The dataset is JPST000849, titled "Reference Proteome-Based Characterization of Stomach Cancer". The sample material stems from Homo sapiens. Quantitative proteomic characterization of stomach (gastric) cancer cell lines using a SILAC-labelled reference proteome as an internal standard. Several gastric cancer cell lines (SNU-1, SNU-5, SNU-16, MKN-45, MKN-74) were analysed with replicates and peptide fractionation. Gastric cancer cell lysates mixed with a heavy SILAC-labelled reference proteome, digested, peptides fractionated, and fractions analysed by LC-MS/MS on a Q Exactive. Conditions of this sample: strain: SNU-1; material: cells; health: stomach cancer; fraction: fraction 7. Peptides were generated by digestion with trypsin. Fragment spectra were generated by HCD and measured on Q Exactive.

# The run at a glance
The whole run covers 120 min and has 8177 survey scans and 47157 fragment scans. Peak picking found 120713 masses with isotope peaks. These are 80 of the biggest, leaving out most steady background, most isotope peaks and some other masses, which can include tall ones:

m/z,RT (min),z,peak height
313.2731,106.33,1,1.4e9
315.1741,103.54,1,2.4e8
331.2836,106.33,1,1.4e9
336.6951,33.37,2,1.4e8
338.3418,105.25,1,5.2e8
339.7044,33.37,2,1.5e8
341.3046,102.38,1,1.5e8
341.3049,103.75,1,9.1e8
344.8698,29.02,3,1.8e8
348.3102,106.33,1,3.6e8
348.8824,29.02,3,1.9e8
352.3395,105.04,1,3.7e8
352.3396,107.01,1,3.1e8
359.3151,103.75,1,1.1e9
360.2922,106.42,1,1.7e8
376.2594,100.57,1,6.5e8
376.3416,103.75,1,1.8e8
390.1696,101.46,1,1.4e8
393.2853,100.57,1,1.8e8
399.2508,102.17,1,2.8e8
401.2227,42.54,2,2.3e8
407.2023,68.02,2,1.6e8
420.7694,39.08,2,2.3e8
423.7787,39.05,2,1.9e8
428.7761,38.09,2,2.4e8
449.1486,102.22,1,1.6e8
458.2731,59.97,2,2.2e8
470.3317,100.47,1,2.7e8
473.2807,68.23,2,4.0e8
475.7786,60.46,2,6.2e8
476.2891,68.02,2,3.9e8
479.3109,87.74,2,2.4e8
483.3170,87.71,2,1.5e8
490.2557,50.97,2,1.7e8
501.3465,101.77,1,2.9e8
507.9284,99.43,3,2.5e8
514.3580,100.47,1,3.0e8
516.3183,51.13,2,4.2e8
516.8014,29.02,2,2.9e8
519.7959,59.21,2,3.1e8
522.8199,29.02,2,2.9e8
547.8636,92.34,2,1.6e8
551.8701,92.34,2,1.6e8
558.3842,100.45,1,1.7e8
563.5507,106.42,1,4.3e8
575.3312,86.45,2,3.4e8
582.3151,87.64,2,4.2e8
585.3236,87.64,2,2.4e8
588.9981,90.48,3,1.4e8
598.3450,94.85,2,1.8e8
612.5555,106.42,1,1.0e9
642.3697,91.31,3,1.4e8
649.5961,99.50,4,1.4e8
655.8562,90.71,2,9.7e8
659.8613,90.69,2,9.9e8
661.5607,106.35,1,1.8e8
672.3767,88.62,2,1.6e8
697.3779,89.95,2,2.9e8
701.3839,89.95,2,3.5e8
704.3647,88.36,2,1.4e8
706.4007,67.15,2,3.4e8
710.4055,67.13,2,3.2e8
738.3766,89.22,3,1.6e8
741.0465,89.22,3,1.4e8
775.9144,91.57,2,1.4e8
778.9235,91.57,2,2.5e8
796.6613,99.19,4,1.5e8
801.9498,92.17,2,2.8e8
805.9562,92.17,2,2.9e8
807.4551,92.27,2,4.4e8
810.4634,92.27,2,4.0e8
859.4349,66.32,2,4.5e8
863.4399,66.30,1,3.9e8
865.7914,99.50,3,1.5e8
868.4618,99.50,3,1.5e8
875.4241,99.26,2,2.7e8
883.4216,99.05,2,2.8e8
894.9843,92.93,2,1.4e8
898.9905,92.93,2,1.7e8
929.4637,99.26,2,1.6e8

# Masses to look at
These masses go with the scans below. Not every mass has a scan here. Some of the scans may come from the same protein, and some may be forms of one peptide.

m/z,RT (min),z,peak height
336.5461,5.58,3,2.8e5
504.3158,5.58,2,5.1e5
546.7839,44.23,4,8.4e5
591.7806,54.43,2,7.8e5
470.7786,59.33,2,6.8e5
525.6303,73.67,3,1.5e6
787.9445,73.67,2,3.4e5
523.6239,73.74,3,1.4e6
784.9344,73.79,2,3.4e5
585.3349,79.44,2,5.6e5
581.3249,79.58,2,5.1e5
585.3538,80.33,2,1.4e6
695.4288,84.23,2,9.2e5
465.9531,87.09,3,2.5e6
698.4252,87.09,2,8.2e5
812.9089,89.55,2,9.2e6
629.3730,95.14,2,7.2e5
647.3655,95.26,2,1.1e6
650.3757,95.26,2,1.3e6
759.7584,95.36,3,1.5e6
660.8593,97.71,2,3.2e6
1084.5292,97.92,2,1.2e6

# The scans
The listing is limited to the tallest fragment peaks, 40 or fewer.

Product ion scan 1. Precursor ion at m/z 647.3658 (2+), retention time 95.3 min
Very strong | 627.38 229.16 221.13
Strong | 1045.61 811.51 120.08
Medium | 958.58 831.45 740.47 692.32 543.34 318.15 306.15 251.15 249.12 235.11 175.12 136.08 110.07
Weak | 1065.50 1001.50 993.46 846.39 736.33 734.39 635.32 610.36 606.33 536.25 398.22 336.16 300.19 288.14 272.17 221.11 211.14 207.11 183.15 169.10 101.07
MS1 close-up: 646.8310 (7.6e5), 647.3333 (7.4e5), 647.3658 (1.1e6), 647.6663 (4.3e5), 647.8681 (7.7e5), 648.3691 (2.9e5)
Candidates, best first:
1. TFSFAIPLIER: 0.99
Source protein: ATP-dependent RNA helicase DDX50 (DDX50, Q9BQ39)
Explained peaks:
- immonium F, 120.08
- y1, 175.12
- int(IP-CO), 183.15
- int(FS-CO), 207.11
- int(IP), 211.14
- a2, 221.13
- int(FS), 235.11
- b2, 249.12
- int(SFA-H2O), 288.14
- int(SFA), 306.15
- b3-H2O, 318.15
- b3, 336.16
- b5-H2O, 536.25
- y5-NH3, 610.36
- y5, 627.38
- y6, 740.47
- y7, 811.51
- y8, 958.58
- y9, 1045.61

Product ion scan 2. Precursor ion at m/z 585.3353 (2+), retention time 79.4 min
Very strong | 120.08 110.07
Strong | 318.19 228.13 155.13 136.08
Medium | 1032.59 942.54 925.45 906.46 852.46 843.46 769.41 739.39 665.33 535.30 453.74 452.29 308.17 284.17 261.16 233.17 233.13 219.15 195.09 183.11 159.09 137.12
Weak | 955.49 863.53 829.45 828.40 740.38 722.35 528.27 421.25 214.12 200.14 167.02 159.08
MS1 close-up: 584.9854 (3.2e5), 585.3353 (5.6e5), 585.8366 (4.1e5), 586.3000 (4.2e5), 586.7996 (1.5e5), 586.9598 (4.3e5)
Candidates, best first:
1. HGLINFGIYK(+8.01): 0.90
Source protein: Lysine-specific histone demethylase 1A (KDM1A, O60341)
Explained peaks:
- immonium H, 110.07
- immonium F, 120.08
- immonium Y, 136.08
- y1-H2O, 137.12
- y1, 155.13
- b2, 195.09
- int(IN-CO), 200.14
- int(IN), 228.13
- b3, 308.17
- y2, 318.19
- b4, 421.25
- b5, 535.30
- b6-NH3, 665.33
- b7-NH3, 722.35
- b7, 739.39
- b8, 852.46
- y9, 1032.59

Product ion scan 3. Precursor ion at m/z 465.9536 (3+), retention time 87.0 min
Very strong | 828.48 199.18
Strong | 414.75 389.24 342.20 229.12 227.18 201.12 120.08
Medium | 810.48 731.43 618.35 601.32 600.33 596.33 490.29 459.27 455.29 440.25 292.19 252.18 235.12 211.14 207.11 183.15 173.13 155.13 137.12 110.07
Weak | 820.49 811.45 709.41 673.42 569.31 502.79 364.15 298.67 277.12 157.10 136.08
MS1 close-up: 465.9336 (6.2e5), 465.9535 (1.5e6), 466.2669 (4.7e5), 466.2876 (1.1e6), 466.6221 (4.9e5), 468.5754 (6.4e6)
Candidates, best first:
1. LLLDIPLQTPHK(+8.01): 0.99
Source protein: E3 SUMO-protein ligase RanBP2 (RANBP2, P49792) (or a close relative)
Explained peaks:
- immonium H, 110.07
- y1-H2O, 137.12
- y1, 155.13
- int(IP-CO), 183.15
- a2, 199.18
- int(LD-CO), 201.12
- int(IP), 211.14
- b2, 227.18
- int(LD), 229.12
- int(PH), 235.12
- y2, 292.19
- int(LLD), 342.20
- y3, 389.24
- y7 2+, 414.75
- int(PLQT), 440.25
- b4, 455.29
- y4, 490.29
- y5-H2O, 600.33
- y5-NH3, 601.32
- y5, 618.35
- y6, 731.43
- y7-H2O, 810.48
- y7, 828.48

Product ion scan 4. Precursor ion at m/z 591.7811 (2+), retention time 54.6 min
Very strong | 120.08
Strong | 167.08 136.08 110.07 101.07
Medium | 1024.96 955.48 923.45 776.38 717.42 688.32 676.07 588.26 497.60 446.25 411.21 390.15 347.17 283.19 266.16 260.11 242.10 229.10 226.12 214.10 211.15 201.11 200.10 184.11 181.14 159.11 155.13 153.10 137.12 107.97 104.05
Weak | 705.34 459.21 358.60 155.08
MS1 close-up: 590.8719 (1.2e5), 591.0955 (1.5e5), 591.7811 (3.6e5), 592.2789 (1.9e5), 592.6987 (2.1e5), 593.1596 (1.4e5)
Candidates, best first:
1. QMFAQMYQK(+8.01): 0.99
Source protein: Annexin A7 (ANXA7, P20073)
Explained peaks:
- a1, 101.07
- immonium M, 104.05
- immonium F, 120.08
- immonium Y, 136.08
- y1-H2O, 137.12
- y1, 155.13
- int(AQ), 200.10
- b2-H2O, 242.10
- b2, 260.11
- y2-NH3, 266.16
- y2, 283.19
- int(FAQ), 347.17
- b3-NH3, 390.15
- y3, 446.25
- b5-H2O, 588.26
- y5-NH3, 688.32
- y5, 705.34
- y6, 776.38
- y7, 923.45

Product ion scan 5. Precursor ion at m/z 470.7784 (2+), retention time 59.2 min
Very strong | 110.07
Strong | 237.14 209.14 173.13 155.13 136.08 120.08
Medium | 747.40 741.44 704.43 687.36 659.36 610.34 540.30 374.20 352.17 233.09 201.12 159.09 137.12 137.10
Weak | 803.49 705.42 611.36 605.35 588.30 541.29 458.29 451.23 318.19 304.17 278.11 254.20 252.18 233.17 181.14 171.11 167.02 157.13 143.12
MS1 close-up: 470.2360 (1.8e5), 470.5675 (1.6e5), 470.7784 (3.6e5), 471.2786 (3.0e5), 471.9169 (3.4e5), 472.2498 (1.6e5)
Candidates, best first:
1. HVVFGFVK(+8.01): 0.99
Source protein: E3 SUMO-protein ligase RanBP2 (RANBP2, P49792)
Explained peaks:
- immonium H, 110.07
- immonium F, 120.08
- y1-H2O, 137.12
- y1, 155.13
- a2, 209.14
- b2, 237.14
- y2, 254.20
- int(VFG), 304.17
- b3-H2O, 318.19
- int(FGF), 352.17
- y4, 458.29
- b5, 540.30
- y5, 605.35
- b6, 687.36
- y6, 704.43
- y7, 803.49

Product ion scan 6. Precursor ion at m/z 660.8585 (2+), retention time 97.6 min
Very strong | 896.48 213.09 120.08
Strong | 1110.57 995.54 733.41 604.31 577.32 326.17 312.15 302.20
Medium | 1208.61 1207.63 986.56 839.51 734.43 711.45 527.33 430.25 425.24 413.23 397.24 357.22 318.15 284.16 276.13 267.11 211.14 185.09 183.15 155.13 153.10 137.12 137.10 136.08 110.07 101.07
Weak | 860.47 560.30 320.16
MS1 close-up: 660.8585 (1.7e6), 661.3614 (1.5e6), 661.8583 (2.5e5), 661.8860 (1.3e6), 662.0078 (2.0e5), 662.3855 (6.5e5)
Candidates, best first:
1. LPDVYGVFQFK(+8.01): 0.99
Source protein: Dolichyl-diphosphooligosaccharide--protein glycosyltransferase 48 kDa subunit (DDOST, P39656)
Explained peaks:
- immonium Q, 101.07
- immonium F, 120.08
- immonium Y, 136.08
- y1-H2O, 137.12
- y1, 155.13
- a2, 183.15
- int(PD-CO), 185.09
- b2, 211.14
- int(PD), 213.09
- int(FQ), 276.13
- y2, 302.20
- int(PDV), 312.15
- int(VYG), 320.16
- b3, 326.17
- a4, 397.24
- y3-NH3, 413.23
- b4, 425.24
- y3, 430.25
- y4, 577.32
- y10 2+, 604.31
- y6, 733.41
- y7, 896.48
- y8, 995.54
- y9, 1110.57
- y10, 1207.63

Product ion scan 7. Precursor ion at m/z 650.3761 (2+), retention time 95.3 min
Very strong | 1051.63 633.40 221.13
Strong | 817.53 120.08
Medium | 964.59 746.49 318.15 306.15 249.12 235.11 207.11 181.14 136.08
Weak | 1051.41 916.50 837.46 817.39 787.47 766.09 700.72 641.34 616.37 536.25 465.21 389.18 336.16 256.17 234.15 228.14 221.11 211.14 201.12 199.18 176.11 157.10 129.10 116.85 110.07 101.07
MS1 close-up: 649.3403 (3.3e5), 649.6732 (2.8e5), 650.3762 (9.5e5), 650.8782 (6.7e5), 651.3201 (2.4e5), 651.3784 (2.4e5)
Relative to scan 1, the neutral mass is about 6.02 Da heavier. Shared peaks include scan 1's b2 and b3. Moved by the same mass: scan 1's y1 to 181.14, y5 to 633.40, y6 to 746.49, y7 to 817.53, y8 to 964.59.
Candidates, best first:
1. TFSFAIPLIER(+6.02): 0.99
Source protein: ATP-dependent RNA helicase DDX50 (DDX50, Q9BQ39)
Explained peaks:
- immonium F, 120.08
- y1, 181.14
- int(FS-CO), 207.11
- int(IP), 211.14
- a2, 221.13
- int(FS), 235.11
- b2, 249.12
- int(SFA), 306.15
- b3-H2O, 318.15
- b3, 336.16
- b4-H2O, 465.21
- b5-H2O, 536.25
- y5-NH3, 616.37
- y5, 633.40
- y6, 746.49
- y7, 817.53
- y8, 964.59
- y9, 1051.63

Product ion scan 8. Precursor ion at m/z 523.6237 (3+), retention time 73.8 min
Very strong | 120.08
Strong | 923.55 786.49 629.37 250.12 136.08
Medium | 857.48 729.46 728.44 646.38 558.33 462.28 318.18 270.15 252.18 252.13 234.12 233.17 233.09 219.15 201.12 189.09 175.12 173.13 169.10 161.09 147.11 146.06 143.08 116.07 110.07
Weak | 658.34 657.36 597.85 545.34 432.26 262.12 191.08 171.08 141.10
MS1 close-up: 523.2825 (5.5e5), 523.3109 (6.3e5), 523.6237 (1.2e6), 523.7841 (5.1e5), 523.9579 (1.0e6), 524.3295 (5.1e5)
Candidates, best first:
1. NYPATVHGALLSGLR: 0.99
Source protein: Lysine-specific histone demethylase 1A (KDM1A, O60341)
Explained peaks:
- immonium H, 110.07
- immonium Y, 136.08
- y1, 175.12
- a2, 250.12
- int(PAT-H2O), 252.13
- int(PAT), 270.15
- y4, 432.26
- y9 2+, 462.28
- y5, 545.34
- y12 2+, 597.85
- y13 2+, 646.38
- y9, 923.55

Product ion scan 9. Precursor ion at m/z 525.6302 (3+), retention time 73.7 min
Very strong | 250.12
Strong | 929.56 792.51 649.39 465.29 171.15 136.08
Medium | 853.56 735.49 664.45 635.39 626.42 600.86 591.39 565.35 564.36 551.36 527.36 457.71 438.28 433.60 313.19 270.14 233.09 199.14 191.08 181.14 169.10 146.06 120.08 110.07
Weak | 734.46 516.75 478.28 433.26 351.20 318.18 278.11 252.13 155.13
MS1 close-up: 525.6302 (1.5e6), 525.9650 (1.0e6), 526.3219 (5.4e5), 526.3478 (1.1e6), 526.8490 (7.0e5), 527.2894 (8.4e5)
Against scan 8, this peptide measures about 6.02 Da heavier. Moved by the same mass, divided by the ion's charge: scan 8's y1 to 181.14, y4 to 438.28, y5 to 551.36, y9 to 929.56, y9 2+ to 465.29.
Candidates, best first:
1. NYPATVHGALLSGLR(+6.02): 0.99
Source protein: Lysine-specific histone demethylase 1A (KDM1A, O60341)
Explained peaks:
- immonium H, 110.07
- immonium Y, 136.08
- int(PA), 169.10
- y1, 181.14
- a2, 250.12
- int(PAT-H2O), 252.13
- int(PAT), 270.14
- b2, 278.11
- y13 3+, 433.26
- y13 3+ M+1, 433.60
- y4, 438.28
- y9 2+, 465.29
- y5, 551.36
- y11 2+, 565.35
- y12 2+, 600.86
- y13 2+, 649.39
- y6, 664.45
- y7, 735.49
- y8, 792.51
- y9, 929.56

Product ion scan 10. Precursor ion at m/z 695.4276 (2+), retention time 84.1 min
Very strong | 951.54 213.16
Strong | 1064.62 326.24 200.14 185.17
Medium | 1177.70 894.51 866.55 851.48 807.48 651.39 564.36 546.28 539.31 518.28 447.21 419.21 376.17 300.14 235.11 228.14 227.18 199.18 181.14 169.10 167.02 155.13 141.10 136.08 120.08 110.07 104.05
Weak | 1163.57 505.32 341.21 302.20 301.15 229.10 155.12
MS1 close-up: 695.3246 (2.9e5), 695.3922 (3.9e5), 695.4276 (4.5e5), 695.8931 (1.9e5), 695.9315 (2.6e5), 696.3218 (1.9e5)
Candidates, best first:
1. VIIIGSGVSGLAAAR(+6.02): 0.99
Source protein: Lysine-specific histone demethylase 1A (KDM1A, O60341)
Explained peaks:
- y1, 181.14
- a2, 185.17
- int(II-CO), 199.18
- b2, 213.16
- int(II), 227.18
- int(GSGV), 301.15
- b3, 326.24
- y6, 564.36
- y7, 651.39
- y9, 807.48
- y10, 894.51
- y11, 951.54
- y12, 1064.62
- y13, 1177.70

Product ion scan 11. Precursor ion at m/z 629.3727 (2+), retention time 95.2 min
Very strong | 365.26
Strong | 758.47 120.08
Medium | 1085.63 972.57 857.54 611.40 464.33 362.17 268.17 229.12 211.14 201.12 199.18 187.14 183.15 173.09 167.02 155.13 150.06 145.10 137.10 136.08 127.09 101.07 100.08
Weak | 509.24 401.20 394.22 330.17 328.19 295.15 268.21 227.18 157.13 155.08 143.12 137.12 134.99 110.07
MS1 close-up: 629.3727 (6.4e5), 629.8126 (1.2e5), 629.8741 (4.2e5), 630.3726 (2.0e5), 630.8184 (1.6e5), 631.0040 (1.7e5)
Candidates, best first:
1. ATLDVFFVPLK(+8.01): 0.99
Source protein: CDKN2A-interacting protein (CDKN2AIP, Q9NXV6)
Explained peaks:
- immonium F, 120.08
- y1-H2O, 137.12
- a2, 145.10
- b2-H2O, 155.08
- y1, 155.13
- b2, 173.09
- int(PL-CO), 183.15
- int(LD-CO), 201.12
- int(PL), 211.14
- int(LD), 229.12
- b3-H2O, 268.17
- y2, 268.21
- int(FF), 295.15
- int(LDV), 328.19
- int(TLD), 330.17
- int(DVF), 362.17
- y3, 365.26
- int(VFF), 394.22
- b4, 401.20
- y4, 464.33
- int(DVFF), 509.24
- y5, 611.40
- y6, 758.47
- y7, 857.54
- y8, 972.57

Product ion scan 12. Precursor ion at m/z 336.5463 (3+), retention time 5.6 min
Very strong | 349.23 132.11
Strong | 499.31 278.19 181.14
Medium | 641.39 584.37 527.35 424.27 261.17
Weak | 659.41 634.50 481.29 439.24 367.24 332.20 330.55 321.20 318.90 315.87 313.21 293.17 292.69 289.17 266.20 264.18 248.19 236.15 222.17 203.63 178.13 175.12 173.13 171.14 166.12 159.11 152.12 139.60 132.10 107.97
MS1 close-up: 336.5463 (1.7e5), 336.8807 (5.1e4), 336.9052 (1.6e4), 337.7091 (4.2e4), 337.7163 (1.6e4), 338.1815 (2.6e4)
Candidates, best first:
1. NVPLGK(+4.03)DVR(+6.02): 0.90
Source protein: Alpha-N-acetylgalactosaminide alpha-2,6-sialyltransferase 1 (ST6GALNAC1, Q9NSC7)
Explained peaks:
- y2-NH3 2+, 132.10
- y1, 181.14
- y4 2+, 264.18
- y5 2+, 292.69
- y6 2+, 349.23
- y4, 527.35
- y5, 584.37

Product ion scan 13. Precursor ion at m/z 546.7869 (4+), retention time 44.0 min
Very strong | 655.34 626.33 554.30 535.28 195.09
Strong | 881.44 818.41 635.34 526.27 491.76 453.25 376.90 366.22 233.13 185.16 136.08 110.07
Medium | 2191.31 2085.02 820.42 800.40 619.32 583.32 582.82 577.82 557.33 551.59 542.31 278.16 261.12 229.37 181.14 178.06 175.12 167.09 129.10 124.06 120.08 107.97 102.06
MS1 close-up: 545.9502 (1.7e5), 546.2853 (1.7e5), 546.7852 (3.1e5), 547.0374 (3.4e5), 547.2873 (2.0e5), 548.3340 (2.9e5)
Candidates, best first:
1. GHLSR(+6.02)PEAQSLSPYTTSANR(+6.02): 0.99
Source protein: Metastasis-associated protein MTA2 (MTA2, O94776)
Explained peaks:
- immonium E, 102.06
- immonium H, 110.07
- immonium Y, 136.08
- a2, 167.09
- y1, 181.14
- b2, 195.09
- int(PY-CO), 233.13
- int(PY), 261.12
- y2-NH3, 278.16
- y3, 366.22
- y4, 453.25
- b9 2+, 491.76
- b10-H2O 2+, 526.27
- b10 2+, 535.28
- y5, 554.30
- b5, 557.33
- b11-H2O 2+, 582.82
- b11-H2O 2+ M+1, 583.32
- y17 3+, 626.33
- b12 2+, 635.34
- y6, 655.34
- y7-H2O, 800.40
- y7, 818.41

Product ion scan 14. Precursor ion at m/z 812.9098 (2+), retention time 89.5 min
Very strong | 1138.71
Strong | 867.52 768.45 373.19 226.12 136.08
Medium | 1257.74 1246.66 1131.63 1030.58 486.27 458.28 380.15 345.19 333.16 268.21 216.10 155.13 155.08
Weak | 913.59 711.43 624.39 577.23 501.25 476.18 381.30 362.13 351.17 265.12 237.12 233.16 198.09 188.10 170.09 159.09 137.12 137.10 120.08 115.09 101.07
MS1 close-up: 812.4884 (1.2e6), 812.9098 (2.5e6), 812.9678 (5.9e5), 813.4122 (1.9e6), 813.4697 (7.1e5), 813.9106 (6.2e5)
Candidates, best first:
1. GGTYDTYVGSGWLIK(+8.01): 0.99
Source protein: Peptidyl-prolyl cis-trans isomerase FKBP10 (FKBP10, Q96AY3)
Explained peaks:
- immonium Y, 136.08
- y1-H2O, 137.12
- y1, 155.13
- immonium W, 159.09
- a3, 188.10
- b3-H2O, 198.09
- b3, 216.10
- int(TY-CO), 237.12
- int(TY), 265.12
- y2, 268.21
- int(TYD-H2O), 362.13
- int(TYD), 380.15
- y3, 381.30
- b5-H2O, 476.18
- b6-H2O, 577.23
- y5, 624.39
- y6, 711.43
- y7, 768.45
- y8, 867.52
- y9, 1030.58
- y10, 1131.63
- y11, 1246.66

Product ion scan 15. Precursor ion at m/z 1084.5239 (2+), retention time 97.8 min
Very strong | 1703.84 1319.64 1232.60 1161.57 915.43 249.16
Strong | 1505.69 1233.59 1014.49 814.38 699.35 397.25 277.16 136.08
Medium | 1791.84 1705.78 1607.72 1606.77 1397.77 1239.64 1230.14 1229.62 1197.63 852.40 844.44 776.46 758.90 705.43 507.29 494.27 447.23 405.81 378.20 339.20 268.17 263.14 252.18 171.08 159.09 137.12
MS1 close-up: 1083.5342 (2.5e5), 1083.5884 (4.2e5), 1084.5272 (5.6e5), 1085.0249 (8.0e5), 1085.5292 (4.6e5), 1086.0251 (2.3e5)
Candidates, best first:
1. IYTSPTWSAFVTDSSWSAR(+6.02): 0.99
Source protein: Galectin-3-binding protein (LGALS3BP, Q08380)
Explained peaks:
- immonium Y, 136.08
- immonium W, 159.09
- a2, 249.16
- y2, 252.18
- b2, 277.16
- y3, 339.20
- b3, 378.20
- b4-H2O, 447.23
- y6, 699.35
- y7, 814.38
- y15 2+, 852.40
- y8, 915.43
- y9, 1014.49
- y10, 1161.57
- y11, 1232.60
- y12, 1319.64
- y13, 1505.69
- y14, 1606.77
- y15, 1703.84

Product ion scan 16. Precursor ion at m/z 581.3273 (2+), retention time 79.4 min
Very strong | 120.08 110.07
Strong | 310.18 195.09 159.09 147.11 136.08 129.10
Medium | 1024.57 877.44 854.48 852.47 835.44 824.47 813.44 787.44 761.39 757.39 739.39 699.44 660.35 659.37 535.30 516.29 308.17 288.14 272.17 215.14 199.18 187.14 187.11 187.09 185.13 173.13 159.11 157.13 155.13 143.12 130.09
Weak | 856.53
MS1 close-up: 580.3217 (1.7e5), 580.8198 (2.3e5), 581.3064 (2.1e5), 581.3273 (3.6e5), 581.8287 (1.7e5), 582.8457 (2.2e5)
Relative to scan 2, the neutral mass is about 8.02 Da lighter. The peaks in common include that scan's b2, b3, b5, b7 and b8. Moved by the same mass: scan 2's y1 to 147.11, y2 to 310.18, y9 to 1024.57.
Candidates, best first:
1. HGLINFGIYK: 0.99
Source protein: Lysine-specific histone demethylase 1A (KDM1A, O60341)
Explained peaks:
- immonium H, 110.07
- immonium F, 120.08
- y1-H2O, 129.10
- y1-NH3, 130.09
- immonium Y, 136.08
- y1, 147.11
- b2, 195.09
- b3, 308.17
- y2, 310.18
- b5, 535.30
- b7, 739.39
- b8-NH3, 835.44
- b8, 852.47
- y7, 854.48
- y9, 1024.57

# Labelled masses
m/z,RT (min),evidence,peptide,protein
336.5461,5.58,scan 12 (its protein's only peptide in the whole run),NVPLGK(+4.03)DVR(+6.02),ST6GALNAC1 (rests on one peptide)
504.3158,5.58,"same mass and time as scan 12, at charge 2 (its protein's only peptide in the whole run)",NVPLGK(+4.03)DVR(+6.02),ST6GALNAC1 (rests on one peptide)
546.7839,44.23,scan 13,GHLSR(+6.02)PEAQSLSPYTTSANR(+6.02),MTA2
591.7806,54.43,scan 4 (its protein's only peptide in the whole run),QMFAQMYQK(+8.01),ANXA7 (rests on one peptide)
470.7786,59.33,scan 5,HVVFGFVK(+8.01),RANBP2
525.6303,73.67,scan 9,NYPATVHGALLSGLR(+6.02),KDM1A
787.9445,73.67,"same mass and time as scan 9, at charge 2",NYPATVHGALLSGLR(+6.02),KDM1A
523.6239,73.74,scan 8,NYPATVHGALLSGLR,KDM1A
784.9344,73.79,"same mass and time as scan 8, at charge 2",NYPATVHGALLSGLR,KDM1A
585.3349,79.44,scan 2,HGLINFGIYK(+8.01),KDM1A
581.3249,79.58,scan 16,HGLINFGIYK,KDM1A
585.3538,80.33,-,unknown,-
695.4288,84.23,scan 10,VIIIGSGVSGLAAAR(+6.02),KDM1A
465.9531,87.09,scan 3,LLLDIPLQTPHK(+8.01),RANBP2 (or a close relative)
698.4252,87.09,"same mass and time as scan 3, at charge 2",LLLDIPLQTPHK(+8.01),RANBP2 (or a close relative)
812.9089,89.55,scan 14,GGTYDTYVGSGWLIK(+8.01),FKBP10
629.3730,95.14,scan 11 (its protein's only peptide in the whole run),ATLDVFFVPLK(+8.01),CDKN2AIP (rests on one peptide)
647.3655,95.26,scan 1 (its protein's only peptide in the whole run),TFSFAIPLIER,DDX50 (rests on one peptide)
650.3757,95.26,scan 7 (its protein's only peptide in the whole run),TFSFAIPLIER(+6.02),DDX50 (rests on one peptide)
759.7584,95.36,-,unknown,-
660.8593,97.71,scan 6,LPDVYGVFQFK(+8.01),DDOST
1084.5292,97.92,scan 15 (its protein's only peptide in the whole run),IYTSPTWSAFVTDSSWSAR(+6.02),LGALS3BP (rests on one peptide)

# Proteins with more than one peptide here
- Scans 2, 8, 9, 10 and 16: 3 peptides of Lysine-specific histone demethylase 1A (KDM1A, O60341). These scans cover residues 259-268, 281-295 and 806-820 of its 852 residues.
- Scans 3 and 5: 2 peptides of E3 SUMO-protein ligase RanBP2 (RANBP2, P49792). These scans cover residues 2145-2156 and 3186-3193 of its 3224 residues. 1 of the peptides could also come from a close relative.